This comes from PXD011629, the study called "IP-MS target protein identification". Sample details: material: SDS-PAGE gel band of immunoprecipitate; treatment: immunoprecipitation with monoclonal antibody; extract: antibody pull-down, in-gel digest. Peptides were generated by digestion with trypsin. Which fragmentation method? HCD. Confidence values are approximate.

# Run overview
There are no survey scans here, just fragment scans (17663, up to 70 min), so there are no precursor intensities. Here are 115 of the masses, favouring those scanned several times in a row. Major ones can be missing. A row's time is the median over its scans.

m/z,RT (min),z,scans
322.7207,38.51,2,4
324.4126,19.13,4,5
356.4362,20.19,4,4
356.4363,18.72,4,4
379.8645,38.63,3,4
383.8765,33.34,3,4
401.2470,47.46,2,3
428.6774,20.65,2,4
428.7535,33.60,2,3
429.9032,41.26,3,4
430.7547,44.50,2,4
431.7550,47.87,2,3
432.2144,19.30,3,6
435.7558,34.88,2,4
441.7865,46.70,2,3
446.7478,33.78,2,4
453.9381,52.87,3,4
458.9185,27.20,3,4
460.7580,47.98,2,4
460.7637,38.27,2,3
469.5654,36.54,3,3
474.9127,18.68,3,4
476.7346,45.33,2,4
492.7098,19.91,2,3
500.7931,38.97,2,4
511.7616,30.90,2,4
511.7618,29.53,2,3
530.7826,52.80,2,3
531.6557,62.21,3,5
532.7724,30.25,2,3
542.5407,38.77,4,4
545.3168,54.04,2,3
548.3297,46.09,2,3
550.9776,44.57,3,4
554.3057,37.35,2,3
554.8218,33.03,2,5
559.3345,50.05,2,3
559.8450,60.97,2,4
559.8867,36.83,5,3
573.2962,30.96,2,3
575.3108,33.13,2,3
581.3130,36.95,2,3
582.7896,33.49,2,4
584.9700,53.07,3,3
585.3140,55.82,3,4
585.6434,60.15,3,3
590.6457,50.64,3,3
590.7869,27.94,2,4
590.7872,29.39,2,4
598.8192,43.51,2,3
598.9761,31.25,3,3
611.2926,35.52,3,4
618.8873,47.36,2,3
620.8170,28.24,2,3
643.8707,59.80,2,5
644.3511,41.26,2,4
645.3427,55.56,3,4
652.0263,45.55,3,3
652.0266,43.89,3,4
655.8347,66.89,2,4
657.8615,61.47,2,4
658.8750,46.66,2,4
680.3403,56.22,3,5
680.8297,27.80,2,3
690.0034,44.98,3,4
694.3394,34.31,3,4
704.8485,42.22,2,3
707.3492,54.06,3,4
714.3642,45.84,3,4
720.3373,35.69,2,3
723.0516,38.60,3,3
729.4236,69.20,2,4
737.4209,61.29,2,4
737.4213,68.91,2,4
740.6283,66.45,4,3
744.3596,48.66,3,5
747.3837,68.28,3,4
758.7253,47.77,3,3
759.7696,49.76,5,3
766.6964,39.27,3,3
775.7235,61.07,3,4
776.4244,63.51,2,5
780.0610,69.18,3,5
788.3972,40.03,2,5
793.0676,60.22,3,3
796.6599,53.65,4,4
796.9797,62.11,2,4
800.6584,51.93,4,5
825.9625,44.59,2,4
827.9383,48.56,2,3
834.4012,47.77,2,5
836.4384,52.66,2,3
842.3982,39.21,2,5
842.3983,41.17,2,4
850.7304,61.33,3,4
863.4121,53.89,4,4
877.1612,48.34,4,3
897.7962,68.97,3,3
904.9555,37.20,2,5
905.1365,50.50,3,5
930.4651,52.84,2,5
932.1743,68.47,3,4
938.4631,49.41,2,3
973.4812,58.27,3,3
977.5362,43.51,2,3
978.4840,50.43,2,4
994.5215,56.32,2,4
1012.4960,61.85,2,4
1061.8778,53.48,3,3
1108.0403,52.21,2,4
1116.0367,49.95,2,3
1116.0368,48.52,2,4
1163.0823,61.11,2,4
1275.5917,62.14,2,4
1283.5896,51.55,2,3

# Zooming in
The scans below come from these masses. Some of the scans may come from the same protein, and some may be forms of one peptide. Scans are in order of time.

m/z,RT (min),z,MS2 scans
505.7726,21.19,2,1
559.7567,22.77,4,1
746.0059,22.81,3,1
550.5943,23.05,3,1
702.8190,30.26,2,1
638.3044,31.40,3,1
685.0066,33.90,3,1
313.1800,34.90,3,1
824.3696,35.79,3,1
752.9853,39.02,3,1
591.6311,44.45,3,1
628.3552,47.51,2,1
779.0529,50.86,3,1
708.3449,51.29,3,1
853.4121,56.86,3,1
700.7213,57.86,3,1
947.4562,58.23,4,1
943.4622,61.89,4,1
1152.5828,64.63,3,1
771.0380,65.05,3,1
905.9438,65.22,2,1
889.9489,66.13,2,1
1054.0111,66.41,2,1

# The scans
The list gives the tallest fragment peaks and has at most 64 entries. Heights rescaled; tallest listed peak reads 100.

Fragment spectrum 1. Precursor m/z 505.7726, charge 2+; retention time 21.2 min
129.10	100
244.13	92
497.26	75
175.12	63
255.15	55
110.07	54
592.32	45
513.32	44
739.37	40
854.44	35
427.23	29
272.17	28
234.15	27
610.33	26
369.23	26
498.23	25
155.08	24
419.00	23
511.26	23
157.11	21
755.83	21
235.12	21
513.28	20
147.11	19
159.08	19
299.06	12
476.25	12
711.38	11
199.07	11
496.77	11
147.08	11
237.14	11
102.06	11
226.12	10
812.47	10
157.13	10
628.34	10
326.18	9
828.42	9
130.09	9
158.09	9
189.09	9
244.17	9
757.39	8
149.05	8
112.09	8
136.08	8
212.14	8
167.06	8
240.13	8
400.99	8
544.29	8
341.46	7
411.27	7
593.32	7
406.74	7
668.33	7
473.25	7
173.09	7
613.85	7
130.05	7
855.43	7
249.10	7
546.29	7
Call: RPEDAVAPR - 99%
Source protein: Lck-interacting transmembrane adapter 1 (LIME1, Q9H400, Homo sapiens)
Peak assignments: precursor-NH3++ = 497.26, y1+ = 175.12, y2-NH3+ = 255.15, y5+ = 513.32, b7+ = 739.37, y8+ = 854.44, y2+ = 272.17, y6-H2O+ = 610.33, b4+ = 498.23, y1-H2O+ = 157.11, a7+ = 711.38, precursor-H2O++ = 496.77, b2-NH3+ = 237.14, imm E = 102.06, y6+ = 628.34, y3-NH3+ = 326.18, y1-NH3+ = 158.09, y7+ = 757.39, imm R-NH3 = 112.09, b6+ = 668.33

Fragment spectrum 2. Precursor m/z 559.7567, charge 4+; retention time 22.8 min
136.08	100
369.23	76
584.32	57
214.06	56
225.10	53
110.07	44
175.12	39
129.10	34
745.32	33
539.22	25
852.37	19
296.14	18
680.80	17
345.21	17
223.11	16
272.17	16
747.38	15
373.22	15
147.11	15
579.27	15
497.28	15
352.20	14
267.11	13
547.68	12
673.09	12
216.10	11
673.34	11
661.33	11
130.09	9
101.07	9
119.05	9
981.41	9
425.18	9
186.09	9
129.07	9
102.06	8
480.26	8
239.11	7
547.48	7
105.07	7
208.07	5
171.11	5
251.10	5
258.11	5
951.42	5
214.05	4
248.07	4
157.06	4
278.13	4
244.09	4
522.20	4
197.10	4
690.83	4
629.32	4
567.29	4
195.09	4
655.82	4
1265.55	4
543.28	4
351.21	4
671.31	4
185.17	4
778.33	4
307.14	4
Call: SHAENPTASHVDNEYSQPPR - 99%
Source protein: T-cell surface glycoprotein CD5 (CD5, P06127, Homo sapiens)
Peak assignments: imm Y = 136.08, y3+ = 369.23, y5+ = 584.32, b2+ = 225.10, imm H = 110.07, y1+ = 175.12, b14++ = 745.32, b5+ = 539.22, b3+ = 296.14, b13++ = 680.80, int. YS-CO = 223.11, y2+ = 272.17, y6+ = 747.38, y4+ = 497.28, y3-NH3+ = 352.20, int. SQ = 216.10, imm Q = 101.07, b4+ = 425.18, imm E = 102.06, y4-NH3+ = 480.26, int. YS = 251.10, b3-H2O+ = 278.13, int. EN = 244.09, b5-NH3+ = 522.20, a2+ = 197.10, y5-NH3+ = 567.29, y3-H2O+ = 351.21, y11++ = 671.31

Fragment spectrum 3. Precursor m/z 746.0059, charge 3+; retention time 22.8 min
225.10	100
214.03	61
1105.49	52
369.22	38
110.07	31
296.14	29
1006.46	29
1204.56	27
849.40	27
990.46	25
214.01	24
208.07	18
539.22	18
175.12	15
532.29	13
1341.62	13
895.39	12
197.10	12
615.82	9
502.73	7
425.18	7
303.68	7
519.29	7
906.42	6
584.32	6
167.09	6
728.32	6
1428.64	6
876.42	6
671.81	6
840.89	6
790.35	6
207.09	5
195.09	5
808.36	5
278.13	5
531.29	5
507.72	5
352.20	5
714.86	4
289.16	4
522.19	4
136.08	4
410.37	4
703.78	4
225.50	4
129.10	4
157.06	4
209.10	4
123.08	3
The same neutral mass as scan 2, in a different charge state and at about the same time. Shared peaks include that scan's b2+, b3+, b4+, b5+, y1+, y3+ and y5+.
Call: SHAENPTASHVDNEYSQPPR - 99%
Source protein: T-cell surface glycoprotein CD5 (CD5, P06127, Homo sapiens)
Peak assignments: b2+ = 225.10, y9+ = 1105.49, y3+ = 369.22, imm H = 110.07, b3+ = 296.14, y18++ = 1006.46, y10+ = 1204.56, y15++ = 849.40, y8+ = 990.46, b5+ = 539.22, y1+ = 175.12, y11+ = 1341.62, b9+ = 895.39, a2+ = 197.10, b4+ = 425.18, y16++ = 906.42, y5+ = 584.32, y12+ = 1428.64, y7+ = 876.42, y15-NH3++ = 840.89, b8-H2O+ = 790.35, b2-H2O+ = 207.09, b8+ = 808.36, b3-H2O+ = 278.13, b10-H2O++ = 507.72, y3-NH3+ = 352.20, b5-NH3+ = 522.19, imm Y = 136.08, int. HA = 209.10

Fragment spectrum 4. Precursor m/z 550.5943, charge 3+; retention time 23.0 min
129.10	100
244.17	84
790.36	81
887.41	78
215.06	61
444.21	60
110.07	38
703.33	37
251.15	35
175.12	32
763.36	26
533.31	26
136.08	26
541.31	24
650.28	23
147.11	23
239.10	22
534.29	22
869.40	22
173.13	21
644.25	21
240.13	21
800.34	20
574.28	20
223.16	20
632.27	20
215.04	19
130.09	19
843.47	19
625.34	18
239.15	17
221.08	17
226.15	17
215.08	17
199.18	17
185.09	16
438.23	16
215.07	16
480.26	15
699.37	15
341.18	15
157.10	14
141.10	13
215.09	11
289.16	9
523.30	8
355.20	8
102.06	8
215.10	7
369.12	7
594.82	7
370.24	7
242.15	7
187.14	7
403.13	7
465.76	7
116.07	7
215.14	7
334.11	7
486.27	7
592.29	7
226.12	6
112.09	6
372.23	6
Call: TKDM[Oxidation]ASLPSESNEPK - 99%
Source protein: SEC23-interacting protein (SEC23IP, Q9Y6Y8, Homo sapiens)
Peak assignments: y1-H2O+ = 129.10, y2+ = 244.17, y7+ = 790.36, y8+ = 887.41, y8++ = 444.21, y6+ = 703.33, b7+ = 763.36, b6+ = 650.28, y1+ = 147.11, y8-H2O+ = 869.40, int. PSESNE = 644.25, y5+ = 574.28, b6-H2O+ = 632.27, y1-NH3+ = 130.09, y2-H2O+ = 226.15, b7-CH4SO+ = 699.37, y3-H2O+ = 355.20, imm E = 102.06, int. DM[Oxidation]A = 334.11

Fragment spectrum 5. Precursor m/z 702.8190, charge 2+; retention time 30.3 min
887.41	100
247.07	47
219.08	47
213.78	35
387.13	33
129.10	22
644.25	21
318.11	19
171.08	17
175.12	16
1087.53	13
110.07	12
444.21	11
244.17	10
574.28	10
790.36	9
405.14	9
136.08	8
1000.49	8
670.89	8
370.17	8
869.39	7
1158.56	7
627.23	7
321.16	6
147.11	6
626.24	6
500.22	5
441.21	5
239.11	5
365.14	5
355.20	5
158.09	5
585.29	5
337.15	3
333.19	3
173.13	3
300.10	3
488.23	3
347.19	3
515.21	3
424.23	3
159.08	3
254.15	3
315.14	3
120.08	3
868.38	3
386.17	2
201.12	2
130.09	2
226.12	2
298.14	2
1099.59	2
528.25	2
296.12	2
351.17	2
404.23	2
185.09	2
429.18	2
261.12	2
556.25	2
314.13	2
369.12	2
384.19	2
Against scan 4, this peptide measures about 245.14 Da lighter. Shared peaks include that scan's y1+, y2+, y5+, y7+, y8+ and y8++. Shifted by that mass: that scan's b6+ to 405.14 (b4+ here).
Call: DMASLPSESNEPK - 99%
Source protein: SEC23-interacting protein (SEC23IP, Q9Y6Y8, Homo sapiens)
Peak assignments: y8+ = 887.41, b2+ = 247.07, a2+ = 219.08, b4-H2O+ = 387.13, y1-H2O+ = 129.10, int. PSESNE = 644.25, b3+ = 318.11, y10+ = 1087.53, y8++ = 444.21, y2+ = 244.17, y5+ = 574.28, y7+ = 790.36, b4+ = 405.14, y9+ = 1000.49, y8-H2O+ = 869.39, y11+ = 1158.56, y1+ = 147.11, b5-H2O+ = 500.22, y3-H2O+ = 355.20, int. SL-CO = 173.13, b3-H2O+ = 300.10, int. PSESN = 515.21, int. AS = 159.08, int. SL = 201.12, y1-NH3+ = 130.09, int. PSE-H2O = 296.12, int. PS = 185.09, int. PSE = 314.13

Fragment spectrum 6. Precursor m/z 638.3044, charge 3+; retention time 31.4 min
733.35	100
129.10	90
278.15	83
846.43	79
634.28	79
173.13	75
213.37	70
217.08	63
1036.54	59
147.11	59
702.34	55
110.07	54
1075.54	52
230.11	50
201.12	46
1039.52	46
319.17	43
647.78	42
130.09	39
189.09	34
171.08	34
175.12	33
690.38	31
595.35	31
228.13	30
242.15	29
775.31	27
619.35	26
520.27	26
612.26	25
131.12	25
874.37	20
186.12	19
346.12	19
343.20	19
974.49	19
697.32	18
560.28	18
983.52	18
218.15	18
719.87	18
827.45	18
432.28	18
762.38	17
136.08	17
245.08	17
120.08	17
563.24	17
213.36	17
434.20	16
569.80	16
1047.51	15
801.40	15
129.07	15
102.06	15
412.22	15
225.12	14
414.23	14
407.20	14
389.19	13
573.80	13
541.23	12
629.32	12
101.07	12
Call: TDEEGKDVPDHAVLEMK - 99%
Source protein: Heterogeneous nuclear ribonucleoprotein U-like protein 1 (HNRNPUL1, Q9BUJ2, Homo sapiens)
Peak assignments: y1-H2O+ = 129.10, y2+ = 278.15, b2+ = 217.08, y1+ = 147.11, imm H = 110.07, y9+ = 1039.52, b12++ = 647.78, y1-NH3+ = 130.09, a2+ = 189.09, y6+ = 690.38, b7+ = 775.31, y5+ = 619.35, y9++ = 520.27, b11++ = 612.26, b8+ = 874.37, b3+ = 346.12, int. KDV = 343.20, b13++ = 697.32, y13++ = 719.87, y7+ = 827.45, y10++ = 569.80, imm E = 102.06, y7++ = 414.23, y3+ = 407.20, y3-H2O+ = 389.19

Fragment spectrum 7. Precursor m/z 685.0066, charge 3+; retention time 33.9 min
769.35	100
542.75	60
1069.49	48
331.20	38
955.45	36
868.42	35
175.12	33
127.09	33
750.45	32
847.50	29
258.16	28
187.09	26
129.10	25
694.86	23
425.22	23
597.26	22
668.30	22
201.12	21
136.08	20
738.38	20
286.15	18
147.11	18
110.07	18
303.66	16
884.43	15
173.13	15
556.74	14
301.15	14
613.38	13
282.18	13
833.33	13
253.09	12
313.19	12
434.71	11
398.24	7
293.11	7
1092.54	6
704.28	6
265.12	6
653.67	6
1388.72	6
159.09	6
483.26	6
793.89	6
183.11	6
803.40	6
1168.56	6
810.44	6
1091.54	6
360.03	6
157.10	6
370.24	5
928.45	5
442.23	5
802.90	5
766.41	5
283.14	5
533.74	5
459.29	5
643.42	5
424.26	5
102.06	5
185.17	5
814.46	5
Call: VWYESPSLGSHSTYKPSK - 99%
Source protein: Putative ribosome-binding factor A, mitochondrial (RBFA, Q8N0V3, Homo sapiens)
Peak assignments: y3+ = 331.20, a2+ = 258.16, y1-H2O+ = 129.10, y13++ = 694.86, imm Y = 136.08, y14++ = 738.38, b2+ = 286.15, y1+ = 147.11, imm H = 110.07, y16++ = 884.43, y3-H2O+ = 313.19, y10+ M+1 = 1092.54, y13+ = 1388.72, imm W = 159.09, y15-H2O++ = 793.89, y15++ M+1 = 803.40, y7+ = 810.44, y10+ = 1091.54, y3-H2O++ = 157.10, int. PSLGS = 442.23, y15++ = 802.90, y4+ = 459.29, imm E = 102.06

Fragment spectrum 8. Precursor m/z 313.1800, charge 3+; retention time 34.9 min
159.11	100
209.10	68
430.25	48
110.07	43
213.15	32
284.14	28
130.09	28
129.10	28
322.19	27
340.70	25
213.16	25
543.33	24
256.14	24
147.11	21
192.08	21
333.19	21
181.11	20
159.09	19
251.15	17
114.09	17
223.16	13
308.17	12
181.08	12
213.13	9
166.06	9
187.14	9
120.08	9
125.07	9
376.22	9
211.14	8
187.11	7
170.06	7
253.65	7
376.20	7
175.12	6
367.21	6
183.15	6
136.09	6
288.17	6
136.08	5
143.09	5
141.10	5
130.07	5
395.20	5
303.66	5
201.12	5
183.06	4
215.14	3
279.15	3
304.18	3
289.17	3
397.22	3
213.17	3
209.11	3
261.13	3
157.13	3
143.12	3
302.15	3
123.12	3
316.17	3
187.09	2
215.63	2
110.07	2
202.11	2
Call: SVAHLPWK - 99%
Source protein: Lipid scramblase CLPTM1L (CLPTM1L, Q96KA5, Homo sapiens)
Peak assignments: a2+ = 159.11, int. AH = 209.10, y3+ = 430.25, imm H = 110.07, int. PW = 284.14, y1-NH3+ = 130.09, y1-H2O+ = 129.10, int. AHL = 322.19, y5++ = 340.70, y4+ = 543.33, int. PW-CO = 256.14, y1+ = 147.11, y2+ = 333.19, int. AH-CO = 181.11, imm W = 159.09, int. HL = 251.15, int. HL-CO = 223.16, int. VAH = 308.17, y6++ = 376.22, int. LP = 211.14, b2+ = 187.11, a4+ = 367.21, int. LP-CO = 183.15, b4+ = 395.20, int. LPW = 397.22, y2-NH3+ = 316.17, y3++ = 215.63

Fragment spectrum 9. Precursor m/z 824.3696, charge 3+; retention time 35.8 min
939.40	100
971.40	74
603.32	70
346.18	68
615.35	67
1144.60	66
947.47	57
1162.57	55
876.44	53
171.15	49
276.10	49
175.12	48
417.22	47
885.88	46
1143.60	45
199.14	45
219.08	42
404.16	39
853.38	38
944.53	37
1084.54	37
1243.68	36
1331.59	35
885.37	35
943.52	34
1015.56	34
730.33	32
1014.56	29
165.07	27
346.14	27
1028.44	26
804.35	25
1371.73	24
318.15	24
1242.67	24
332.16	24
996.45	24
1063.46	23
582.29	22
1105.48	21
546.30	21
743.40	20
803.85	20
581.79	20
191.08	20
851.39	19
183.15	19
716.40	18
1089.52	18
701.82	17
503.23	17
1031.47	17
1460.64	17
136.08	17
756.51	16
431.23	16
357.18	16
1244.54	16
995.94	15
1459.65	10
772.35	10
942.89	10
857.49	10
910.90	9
Call: VVM[Oxidation]ALGDYM[Oxidation]GASC[Carbamidomethyl]HAC[Carbamidomethyl]IGGTNVR - 99%
Source protein: Eukaryotic initiation factor 4A-I (EIF4A1, P60842, Homo sapiens)
Peak assignments: y18-CH4SO++ = 939.40, y18++ = 971.40, y6+ = 603.32, b3+ = 346.18, y9+ = 947.47, y8+ = 876.44, a2+ = 171.15, int. M[Oxidation]GA = 276.10, y1+ = 175.12, b4+ = 417.22, b2+ = 199.14, y16-CH4SO++ = 853.38, y10+ = 1084.54, y12+ = 1331.59, y16++ = 885.37, y14++ = 730.33, y15++ M+1 = 804.35, int. VM[Oxidation]A = 318.15, int. M[Oxidation]AL = 332.16, y20++ = 1063.46, y5+ = 546.30, y15++ = 803.85, y7+ = 716.40, y13++ = 701.82, y20-CH4SO++ = 1031.47, b14-CH4SO+ = 1460.64, imm Y = 136.08, int. VM[Oxidation]AL = 431.23, int. ALGD = 357.18, y14+ = 1459.65, y17++ = 942.89, y17-CH4SO++ = 910.90

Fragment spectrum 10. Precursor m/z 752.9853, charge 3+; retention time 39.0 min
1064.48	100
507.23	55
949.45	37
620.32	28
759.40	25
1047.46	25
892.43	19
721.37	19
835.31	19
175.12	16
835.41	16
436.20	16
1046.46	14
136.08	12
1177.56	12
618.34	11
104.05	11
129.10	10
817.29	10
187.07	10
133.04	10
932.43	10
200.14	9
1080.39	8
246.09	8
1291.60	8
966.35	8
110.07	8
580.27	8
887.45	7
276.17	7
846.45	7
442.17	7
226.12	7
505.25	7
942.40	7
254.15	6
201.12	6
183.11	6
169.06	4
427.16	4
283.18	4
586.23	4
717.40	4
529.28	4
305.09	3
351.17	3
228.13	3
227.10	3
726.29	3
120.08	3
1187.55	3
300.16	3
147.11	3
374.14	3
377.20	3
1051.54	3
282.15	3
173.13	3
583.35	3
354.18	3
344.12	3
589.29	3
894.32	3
Call: none found

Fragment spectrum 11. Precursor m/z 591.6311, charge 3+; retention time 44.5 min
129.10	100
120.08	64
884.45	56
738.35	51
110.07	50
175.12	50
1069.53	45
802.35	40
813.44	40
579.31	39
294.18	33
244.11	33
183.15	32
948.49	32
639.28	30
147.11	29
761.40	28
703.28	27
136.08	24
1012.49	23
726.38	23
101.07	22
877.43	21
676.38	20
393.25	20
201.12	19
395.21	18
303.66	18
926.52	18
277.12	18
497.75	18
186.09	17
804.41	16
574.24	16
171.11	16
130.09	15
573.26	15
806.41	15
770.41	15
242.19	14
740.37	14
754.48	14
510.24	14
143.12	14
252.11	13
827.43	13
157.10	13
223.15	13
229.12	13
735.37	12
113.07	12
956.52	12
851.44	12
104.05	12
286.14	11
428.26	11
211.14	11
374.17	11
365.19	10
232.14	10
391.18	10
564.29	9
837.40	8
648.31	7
Call: VGMEINHLHALFM[Oxidation]SR picked at isotope +2 - 35%
Source protein: SEC23-interacting protein (SEC23IP, Q9Y6Y8, Homo sapiens), if the peptide is right
Peak assignments: a2+ = 129.10, imm F = 120.08, imm H = 110.07, y1+ = 175.12, y7-CH4SO+ = 813.44, y7+ = 877.43, y6-CH4SO+ = 676.38, y8-CH4SO+ = 926.52, y6+ = 740.37, b2+ = 157.10, imm M = 104.05, int. MEI = 374.17, int. INH = 365.19, y3-H2O+ = 391.18, y9++ = 564.29

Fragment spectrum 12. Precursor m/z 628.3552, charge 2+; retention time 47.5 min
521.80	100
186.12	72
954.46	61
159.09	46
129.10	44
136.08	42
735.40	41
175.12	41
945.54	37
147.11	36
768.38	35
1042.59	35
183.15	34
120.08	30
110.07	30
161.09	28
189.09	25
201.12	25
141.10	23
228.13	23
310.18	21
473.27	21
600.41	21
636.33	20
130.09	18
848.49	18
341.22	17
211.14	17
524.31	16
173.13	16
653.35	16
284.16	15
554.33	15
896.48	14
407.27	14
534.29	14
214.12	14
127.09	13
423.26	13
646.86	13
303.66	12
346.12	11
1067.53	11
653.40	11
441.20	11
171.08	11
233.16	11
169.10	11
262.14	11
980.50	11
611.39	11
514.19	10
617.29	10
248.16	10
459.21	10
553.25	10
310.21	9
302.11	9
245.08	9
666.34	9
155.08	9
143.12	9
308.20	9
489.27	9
Call: NVPPIVFVQDK - 99%
Source protein: Putative ribosome-binding factor A, mitochondrial (RBFA, Q8N0V3, Homo sapiens)
Peak assignments: y9++ = 521.80, a2+ = 186.12, y1-H2O+ = 129.10, y6+ = 735.40, y8+ = 945.54, y1+ = 147.11, y9+ = 1042.59, imm F = 120.08, y8++ = 473.27, y5+ = 636.33, y1-NH3+ = 130.09, y7+ = 848.49, int. PPIVF = 554.33, int. VPPI = 407.27, b2+ = 214.12, int. PPIVFV = 653.40, y2+ = 262.14, int. PIV = 310.21, int. PPI = 308.20, y4+ = 489.27
Another precursor seems to contribute: TSIWDETLYK/2 at m/z 628.31, with b2+ = 189.09, y2+ = 310.18, y3+ = 423.26, y4+ = 524.31, y5+ = 653.35, y6+ = 768.38, y7+ = 954.46, y8+ = 1067.53

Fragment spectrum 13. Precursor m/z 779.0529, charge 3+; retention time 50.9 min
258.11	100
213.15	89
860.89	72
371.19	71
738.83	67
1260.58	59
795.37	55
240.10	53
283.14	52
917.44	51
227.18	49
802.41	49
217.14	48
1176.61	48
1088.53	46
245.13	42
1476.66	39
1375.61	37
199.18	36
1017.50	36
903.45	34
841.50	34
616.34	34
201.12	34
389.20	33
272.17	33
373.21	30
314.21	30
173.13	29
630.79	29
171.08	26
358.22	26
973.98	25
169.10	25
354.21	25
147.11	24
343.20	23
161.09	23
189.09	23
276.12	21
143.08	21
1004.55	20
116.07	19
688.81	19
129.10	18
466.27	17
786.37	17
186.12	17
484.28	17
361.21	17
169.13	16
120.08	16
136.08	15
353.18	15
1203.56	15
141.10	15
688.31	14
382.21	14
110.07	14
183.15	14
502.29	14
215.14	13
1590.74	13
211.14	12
Call: STSIVIM[Oxidation]LTDGDANVGESRPEK - 50%; or STSIIVM[Oxidation]LTDGDANVGESRPEK - 35%
Source protein: Inter-alpha-trypsin inhibitor heavy chain H3 (ITIH3, Q06033, Homo sapiens), if the peptide is right
Peak assignments (best match): b3-H2O+ = 258.11, b4-H2O+ = 371.19, y7+ = 802.41, y5+ = 616.34, b4+ = 389.20, y3+ = 373.21, b2-H2O+ = 171.08, y18++ = 973.98, y1+ = 147.11, a2+ = 161.09, b2+ = 189.09, b3+ = 276.12, y1-H2O+ = 129.10, a4+ = 361.21

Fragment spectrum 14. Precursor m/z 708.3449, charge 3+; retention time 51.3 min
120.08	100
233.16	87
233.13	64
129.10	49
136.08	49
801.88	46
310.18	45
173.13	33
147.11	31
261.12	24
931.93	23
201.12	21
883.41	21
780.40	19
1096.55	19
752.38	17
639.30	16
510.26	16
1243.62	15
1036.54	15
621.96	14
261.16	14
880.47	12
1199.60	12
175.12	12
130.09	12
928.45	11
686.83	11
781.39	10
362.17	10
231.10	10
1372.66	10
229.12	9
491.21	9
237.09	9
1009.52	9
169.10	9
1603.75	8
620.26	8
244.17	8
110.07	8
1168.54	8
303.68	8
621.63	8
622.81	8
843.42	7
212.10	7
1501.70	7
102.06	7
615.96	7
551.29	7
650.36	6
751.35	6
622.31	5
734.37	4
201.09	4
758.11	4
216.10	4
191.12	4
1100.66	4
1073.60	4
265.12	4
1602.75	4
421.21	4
Call: FIPYTEEFSEKLEAEYK - 99%
Source protein: SEC23-interacting protein (SEC23IP, Q9Y6Y8, Homo sapiens)
Peak assignments: imm F = 120.08, a2+ = 233.16, int. PY-CO = 233.13, y1-H2O+ = 129.10, imm Y = 136.08, y13++ = 801.88, y2+ = 310.18, y1+ = 147.11, int. PY = 261.12, y15++ = 931.93, y14++ = 883.41, y9+ = 1096.55, y6+ = 752.38, y5+ = 639.30, y4+ = 510.26, y10+ = 1243.62, y15+++ M+1 = 621.96, b2+ = 261.16, y7+ = 880.47, y1-NH3+ = 130.09, y11++ = 686.83, int. PYT = 362.17, int. TE = 231.10, y11+ = 1372.66, int. PYTE = 491.21, y8+ = 1009.52, int. PYTEE = 620.26, y15+++ = 621.63, y12+ = 1501.70, imm E = 102.06, y12++ = 751.35, y10++ = 622.31, y6-H2O+ = 734.37, int. EA = 201.09, int. YT = 265.12, y13+ = 1602.75, y3-H2O+ = 421.21

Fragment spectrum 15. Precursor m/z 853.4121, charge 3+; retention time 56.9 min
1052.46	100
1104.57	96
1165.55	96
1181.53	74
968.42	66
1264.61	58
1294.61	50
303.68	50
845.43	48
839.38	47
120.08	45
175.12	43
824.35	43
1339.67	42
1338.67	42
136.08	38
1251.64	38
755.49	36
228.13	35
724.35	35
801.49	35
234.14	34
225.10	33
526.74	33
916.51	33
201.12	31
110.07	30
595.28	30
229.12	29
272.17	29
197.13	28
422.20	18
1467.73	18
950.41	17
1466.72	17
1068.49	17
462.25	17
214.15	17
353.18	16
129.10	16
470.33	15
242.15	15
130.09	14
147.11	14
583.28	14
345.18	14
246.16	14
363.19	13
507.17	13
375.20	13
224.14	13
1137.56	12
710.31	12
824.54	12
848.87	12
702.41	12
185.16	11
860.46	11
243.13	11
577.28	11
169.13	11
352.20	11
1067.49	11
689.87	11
Call: SHLGAEN[Deamidated]NIDLVLNVEDFDVESK - 90%; or SHLGAENN[Deamidated]IDLVLNVEDFDVESK - 10%
Source protein: Lipid scramblase CLPTM1L (CLPTM1L, Q96KA5, Homo sapiens)
Peak assignments (best match): b10+ = 1052.46, b11+ = 1165.55, y10+ = 1181.53, y8+ = 968.42, b12+ = 1264.61, y11+ = 1294.61, y7+ = 839.38, imm F = 120.08, b8+ = 824.35, int. NI = 228.13, y6+ = 724.35, y2+ = 234.14, b2+ = 225.10, b10++ = 526.74, int. ID-CO = 201.12, imm H = 110.07, b6+ = 595.28, int. ID = 229.12, y8-H2O+ = 950.41, y4+ = 462.25, y1-H2O+ = 129.10, int. LGA = 242.15, y1-NH3+ = 130.09, y1+ = 147.11, b11++ = 583.28, y3-H2O+ = 345.18, y3+ = 363.19, int. EDFD = 507.17, a11+ = 1137.56, b7+ = 710.31, y5+ = 577.28, y9+ = 1067.49

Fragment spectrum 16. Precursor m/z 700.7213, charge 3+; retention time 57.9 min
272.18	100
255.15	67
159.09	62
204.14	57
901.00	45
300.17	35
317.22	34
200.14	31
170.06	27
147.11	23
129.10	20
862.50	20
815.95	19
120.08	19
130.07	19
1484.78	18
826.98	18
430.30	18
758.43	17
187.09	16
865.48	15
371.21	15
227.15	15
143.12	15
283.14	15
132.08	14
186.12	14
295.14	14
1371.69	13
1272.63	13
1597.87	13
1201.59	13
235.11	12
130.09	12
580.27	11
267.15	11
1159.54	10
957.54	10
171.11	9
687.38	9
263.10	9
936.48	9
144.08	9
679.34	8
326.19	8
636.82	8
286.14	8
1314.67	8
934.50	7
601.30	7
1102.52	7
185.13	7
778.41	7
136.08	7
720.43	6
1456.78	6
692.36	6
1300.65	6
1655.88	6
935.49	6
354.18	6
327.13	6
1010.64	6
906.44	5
Call: WLAVDYENVRPDIVLLGK - 99%
Source protein: Ornithine aminotransferase, mitochondrial (OAT, P04181, Homo sapiens)
Peak assignments: a2+ = 272.18, imm W = 159.09, y2+ = 204.14, y16++ = 901.00, b2+ = 300.17, y3+ = 317.22, y1+ = 147.11, y1-H2O+ = 129.10, y14++ = 815.95, y4+ = 430.30, y13++ = 758.43, y15++ = 865.48, b3+ = 371.21, int. AV-CO = 143.12, y2-H2O+ = 186.12, y1-NH3+ = 130.09, y17++ = 957.54, int. AV = 171.11, int. AVD = 286.14, int. LA = 185.13, imm Y = 136.08, y9+ = 1010.64

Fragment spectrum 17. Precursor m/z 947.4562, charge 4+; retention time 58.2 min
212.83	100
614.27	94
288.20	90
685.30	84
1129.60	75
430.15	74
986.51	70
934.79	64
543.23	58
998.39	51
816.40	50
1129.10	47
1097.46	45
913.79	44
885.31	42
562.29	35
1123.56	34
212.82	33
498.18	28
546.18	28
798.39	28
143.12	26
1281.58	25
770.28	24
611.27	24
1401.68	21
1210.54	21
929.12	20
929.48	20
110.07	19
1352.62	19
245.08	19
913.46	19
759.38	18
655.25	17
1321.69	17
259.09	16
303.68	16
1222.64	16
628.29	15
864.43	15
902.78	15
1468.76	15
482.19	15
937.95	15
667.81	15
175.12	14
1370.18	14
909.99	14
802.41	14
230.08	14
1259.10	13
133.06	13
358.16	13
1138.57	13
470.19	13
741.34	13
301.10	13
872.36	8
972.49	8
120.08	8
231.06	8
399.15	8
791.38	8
Call: GIDDNLDEIPDGEM[Oxidation]PQVDHLVFVVHGIGPVC[Carbamidomethyl]DLR - 90%
Source protein: SEC23-interacting protein (SEC23IP, Q9Y6Y8, Homo sapiens)
Peak assignments: y2+ = 288.20, y20++ M+1 = 1129.60, y9+ = 986.51, y25+++ = 934.79, y7+ = 816.40, y20++ = 1129.10, y10++ = 562.29, y10+ = 1123.56, b5-NH3+ = 498.18, int. PDGEM[Oxidation] = 546.18, y7-H2O+ = 798.39, a2+ = 143.12, b6-NH3+ = 611.27, y25++ = 1401.68, y8+ = 929.48, imm H = 110.07, y6+ = 759.38, y12+ = 1321.69, y11+ = 1222.64, b6+ = 628.29, y13+ = 1468.76, y1+ = 175.12, int. LDE = 358.16, b8+ = 872.36, y26+++ = 972.49, imm F = 120.08, int. PDGE = 399.15

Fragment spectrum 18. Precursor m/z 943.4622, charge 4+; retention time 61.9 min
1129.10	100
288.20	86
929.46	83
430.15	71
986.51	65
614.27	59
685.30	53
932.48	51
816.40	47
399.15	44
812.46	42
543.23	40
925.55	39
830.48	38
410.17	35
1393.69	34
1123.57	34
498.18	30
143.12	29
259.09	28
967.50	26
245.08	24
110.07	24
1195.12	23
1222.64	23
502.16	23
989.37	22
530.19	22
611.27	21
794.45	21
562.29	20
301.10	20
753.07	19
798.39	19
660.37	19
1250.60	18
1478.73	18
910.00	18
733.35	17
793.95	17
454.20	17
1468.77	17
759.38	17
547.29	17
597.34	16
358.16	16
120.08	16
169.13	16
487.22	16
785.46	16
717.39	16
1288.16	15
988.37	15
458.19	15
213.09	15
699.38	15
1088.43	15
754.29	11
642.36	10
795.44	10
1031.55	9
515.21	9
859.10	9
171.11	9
Compared with scan 17, the neutral mass is about 15.98 Da lighter. Shared peaks include scan 17's y6+, y7+, y9+, y10+, y10++, y11+, y13+ and y20++. Shifted by that mass, divided by the ion's charge: scan 17's y25++ to 1393.69, y25+++ to 929.46.
Call: GIDDNLDEIPDGEMPQVDHLVFVVHGIGPVC[Carbamidomethyl]DLR - 90%
Source protein: SEC23-interacting protein (SEC23IP, Q9Y6Y8, Homo sapiens)
Peak assignments: y20++ = 1129.10, y2+ = 288.20, y25+++ = 929.46, y9+ = 986.51, y7+ = 816.40, int. PDGE = 399.15, y25++ = 1393.69, y10+ = 1123.57, b5-NH3+ = 498.18, a2+ = 143.12, int. DE = 245.08, imm H = 110.07, y11+ = 1222.64, int. PDGEM = 530.19, b6-NH3+ = 611.27, y10++ = 562.29, y20+++ = 753.07, y7-H2O+ = 798.39, y13+ = 1468.77, y6+ = 759.38, int. LDE = 358.16, imm F = 120.08, int. IDDN = 458.19, int. PD = 213.09, b5+ = 515.21, b2+ = 171.11

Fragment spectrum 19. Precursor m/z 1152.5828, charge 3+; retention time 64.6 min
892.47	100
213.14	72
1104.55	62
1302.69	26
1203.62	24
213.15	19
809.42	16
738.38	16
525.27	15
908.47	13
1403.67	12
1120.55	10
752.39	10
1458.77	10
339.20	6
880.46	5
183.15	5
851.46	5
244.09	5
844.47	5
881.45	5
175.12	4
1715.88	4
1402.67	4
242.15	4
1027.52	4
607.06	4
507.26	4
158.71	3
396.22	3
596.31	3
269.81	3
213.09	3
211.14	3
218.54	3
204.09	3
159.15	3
Call: ALQDPNVAAFM[Oxidation]VEPIQGEAGVVVPDPGYLMGVR - 90%
Source protein: Ornithine aminotransferase, mitochondrial (OAT, P04181, Homo sapiens)
Peak assignments: y8+ = 892.47, y10+ = 1104.55, y12+ = 1302.69, y11+ = 1203.62, b8+ = 809.42, b7+ = 738.38, b5+ = 525.27, y14+ = 1458.77, int. PIQ = 339.20, b9+ = 880.46, int. PI-CO = 183.15, int. QD = 244.09, y1+ = 175.12, y17+ = 1715.88, b13+ = 1402.67, int. LQ = 242.15, b10+ = 1027.52, b5-H2O+ = 507.26, int. PIQG = 396.22, int. PIQGEA = 596.31, int. DP = 213.09, int. PI = 211.14

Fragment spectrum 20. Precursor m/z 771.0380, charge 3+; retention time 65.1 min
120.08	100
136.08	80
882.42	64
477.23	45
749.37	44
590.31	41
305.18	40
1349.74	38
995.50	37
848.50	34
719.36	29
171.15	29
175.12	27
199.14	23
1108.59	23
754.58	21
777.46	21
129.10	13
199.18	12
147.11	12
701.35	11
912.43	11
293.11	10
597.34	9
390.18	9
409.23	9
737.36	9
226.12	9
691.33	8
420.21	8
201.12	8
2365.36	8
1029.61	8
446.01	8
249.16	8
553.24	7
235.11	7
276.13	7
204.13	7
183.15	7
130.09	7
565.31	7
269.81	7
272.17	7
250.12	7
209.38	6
Call: FQNYLAM[Oxidation]DGFLLYELGDTGK - 99%
Source protein: Protein disulfide-isomerase TMX3 (TMX3, Q96JJ7, Homo sapiens)
Peak assignments: imm F = 120.08, imm Y = 136.08, y8+ = 882.42, y5+ = 477.23, y6+ = 590.31, y3+ = 305.18, y9+ = 995.50, y7+ = 719.36, y10+ = 1108.59, y1-H2O+ = 129.10, y1+ = 147.11, y7-H2O+ = 701.35, int. YE = 293.11, b3+ = 390.18, b6+ = 737.36, y4+ = 420.21, b4+ = 553.24, b2+ = 276.13, y2+ = 204.13, y1-NH3+ = 130.09

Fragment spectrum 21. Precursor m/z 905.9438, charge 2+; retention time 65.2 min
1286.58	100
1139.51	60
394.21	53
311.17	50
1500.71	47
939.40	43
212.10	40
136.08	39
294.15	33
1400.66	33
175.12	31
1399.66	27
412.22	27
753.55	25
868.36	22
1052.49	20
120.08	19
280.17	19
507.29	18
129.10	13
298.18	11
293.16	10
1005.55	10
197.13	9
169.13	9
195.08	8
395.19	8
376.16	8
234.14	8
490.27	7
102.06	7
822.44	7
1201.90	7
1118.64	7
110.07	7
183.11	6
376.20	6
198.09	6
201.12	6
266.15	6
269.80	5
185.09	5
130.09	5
Call: NPVTIFSLATNEM[Oxidation]W[Oxidation]R - 70%
Source protein: Single-stranded DNA-binding protein, mitochondrial (SSBP1, Q04837, Homo sapiens), if the peptide is right
Peak assignments: y10+ = 1286.58, y9+ = 1139.51, b4-H2O+ = 394.21, b3+ = 311.17, y12+ = 1500.71, y7+ = 939.40, b2+ = 212.10, b3-NH3+ = 294.15, y11+ M+1 = 1400.66, y1+ = 175.12, y11+ = 1399.66, b4+ = 412.22, y6+ = 868.36, y8+ = 1052.49, imm F = 120.08, int. PVT-H2O = 280.17, b5-H2O+ = 507.29, int. PVT = 298.18, b3-H2O+ = 293.16, int. PV = 197.13, int. PV-CO = 169.13, b2-NH3+ = 195.08, b4-NH3+ = 395.19, imm E = 102.06, int. VT-H2O = 183.11, int. VT = 201.12

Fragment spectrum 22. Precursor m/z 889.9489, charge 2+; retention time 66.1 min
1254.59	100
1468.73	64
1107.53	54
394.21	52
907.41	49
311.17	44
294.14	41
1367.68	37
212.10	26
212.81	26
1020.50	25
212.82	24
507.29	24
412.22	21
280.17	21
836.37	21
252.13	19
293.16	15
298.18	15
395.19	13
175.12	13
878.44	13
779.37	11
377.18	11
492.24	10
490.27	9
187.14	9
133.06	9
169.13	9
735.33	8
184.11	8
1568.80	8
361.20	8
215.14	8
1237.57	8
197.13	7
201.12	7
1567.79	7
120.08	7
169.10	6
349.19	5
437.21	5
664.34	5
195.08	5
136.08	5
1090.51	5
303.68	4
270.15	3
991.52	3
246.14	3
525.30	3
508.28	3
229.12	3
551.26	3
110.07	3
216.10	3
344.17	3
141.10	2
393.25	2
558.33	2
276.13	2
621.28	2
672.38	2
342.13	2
Call: NPVTIFSLATNEMWR - 99%
Source protein: Single-stranded DNA-binding protein, mitochondrial (SSBP1, Q04837, Homo sapiens)
Peak assignments: y10+ = 1254.59, y12+ = 1468.73, y9+ = 1107.53, b4-H2O+ = 394.21, y7+ = 907.41, b3+ = 311.17, b3-NH3+ = 294.14, y11+ = 1367.68, b2+ = 212.10, y8+ = 1020.50, b5-H2O+ = 507.29, b4+ = 412.22, int. PVT-H2O = 280.17, y6+ = 836.37, b3-H2O+ = 293.16, int. PVT = 298.18, b4-NH3+ = 395.19, y1+ = 175.12, y3+ = 492.24, int. TI-CO = 187.14, int. PV-CO = 169.13, y5+ = 735.33, a2+ = 184.11, y13+ M+1 = 1568.80, y2+ = 361.20, int. TI = 215.14, y10-NH3+ = 1237.57, int. PV = 197.13, int. VT = 201.12, y13+ = 1567.79, imm F = 120.08, b2-NH3+ = 195.08, b5+ = 525.30, b5-NH3+ = 508.28, int. TN = 216.10, y2-NH3+ = 344.17, int. PVTIF = 558.33, y4+ = 621.28, b6+ = 672.38

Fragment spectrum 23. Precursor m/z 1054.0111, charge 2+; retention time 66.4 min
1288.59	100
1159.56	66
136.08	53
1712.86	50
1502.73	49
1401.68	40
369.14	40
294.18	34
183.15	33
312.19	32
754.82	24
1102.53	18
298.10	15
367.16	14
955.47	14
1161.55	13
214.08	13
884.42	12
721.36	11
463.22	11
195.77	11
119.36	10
Call: SSGYPLTIEGFAYLW[Dioxidation]SGAR - 80%
Source protein: Heterogeneous nuclear ribonucleoprotein U-like protein 1 (HNRNPUL1, Q9BUJ2, Homo sapiens), if the peptide is right
Peak assignments: y11+ = 1288.59, y10+ = 1159.56, imm Y = 136.08, y15+ = 1712.86, y13+ = 1502.73, y12+ = 1401.68, int. PLT-H2O = 294.18, int. PLT = 312.19, y9+ = 1102.53, y8+ = 955.47, b3-H2O+ = 214.08, y7+ = 884.42, y6+ = 721.36

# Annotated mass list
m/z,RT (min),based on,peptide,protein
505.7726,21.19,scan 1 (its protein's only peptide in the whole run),RPEDAVAPR,LIME1 (rests on one peptide)
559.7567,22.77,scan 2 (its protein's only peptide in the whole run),SHAENPTASHVDNEYSQPPR,CD5 (rests on one peptide)
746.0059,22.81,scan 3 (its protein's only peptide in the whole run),SHAENPTASHVDNEYSQPPR,CD5 (rests on one peptide)
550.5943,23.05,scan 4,TKDM[Oxidation]ASLPSESNEPK,SEC23IP
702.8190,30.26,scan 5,DMASLPSESNEPK,SEC23IP
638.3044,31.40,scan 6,TDEEGKDVPDHAVLEMK,HNRNPUL1
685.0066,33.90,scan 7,VWYESPSLGSHSTYKPSK,RBFA
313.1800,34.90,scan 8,SVAHLPWK,CLPTM1L
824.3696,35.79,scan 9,VVM[Oxidation]ALGDYM[Oxidation]GASC[Carbamidomethyl]HAC[Carbamidomethyl]IGGTNVR,EIF4A1
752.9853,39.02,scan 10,unassigned,-
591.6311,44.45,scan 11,VGMEINHLHALFM[Oxidation]SR picked at isotope +2 (only a guess),"SEC23IP, if the peptide is right"
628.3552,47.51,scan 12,NVPPIVFVQDK,RBFA
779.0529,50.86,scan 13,STSIVIM[Oxidation]LTDGDANVGESRPEK (uncertain),"ITIH3, if the peptide is right"
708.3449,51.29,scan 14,FIPYTEEFSEKLEAEYK,SEC23IP
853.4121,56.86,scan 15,SHLGAEN[Deamidated]NIDLVLNVEDFDVESK (site uncertain),CLPTM1L
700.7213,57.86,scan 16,WLAVDYENVRPDIVLLGK,OAT
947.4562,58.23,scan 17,GIDDNLDEIPDGEM[Oxidation]PQVDHLVFVVHGIGPVC[Carbamidomethyl]DLR,SEC23IP
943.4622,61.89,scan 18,GIDDNLDEIPDGEMPQVDHLVFVVHGIGPVC[Carbamidomethyl]DLR,SEC23IP
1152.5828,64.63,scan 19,ALQDPNVAAFM[Oxidation]VEPIQGEAGVVVPDPGYLMGVR,OAT
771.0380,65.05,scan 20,FQNYLAM[Oxidation]DGFLLYELGDTGK,TMX3
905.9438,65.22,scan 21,NPVTIFSLATNEM[Oxidation]W[Oxidation]R (uncertain),"SSBP1, if the peptide is right"
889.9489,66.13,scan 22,NPVTIFSLATNEMWR,SSBP1
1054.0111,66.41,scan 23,SSGYPLTIEGFAYLW[Dioxidation]SGAR (uncertain),"HNRNPUL1, if the peptide is right"

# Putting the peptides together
- Scans 4, 5, 14, 17 and 18: 4 peptides of SEC23-interacting protein (SEC23IP, Q9Y6Y8, Homo sapiens). These scans cover residues 355-371, 427-460 and 732-746 of its 1000 residues. Scan 11 may belong here too.
- Scans 7 and 12: 2 peptides of Putative ribosome-binding factor A, mitochondrial (RBFA, Q8N0V3, Homo sapiens). These scans cover residues 56-73 and 175-185 of its 343 residues.
- Scans 8 and 15: 2 peptides of Lipid scramblase CLPTM1L (CLPTM1L, Q96KA5, Homo sapiens). These scans cover residues 63-85 and 460-467 of its 538 residues.
- Scans 16 and 19: 2 peptides of Ornithine aminotransferase, mitochondrial (OAT, P04181, Homo sapiens). These scans cover residues 218-250 and 275-292 of its 439 residues.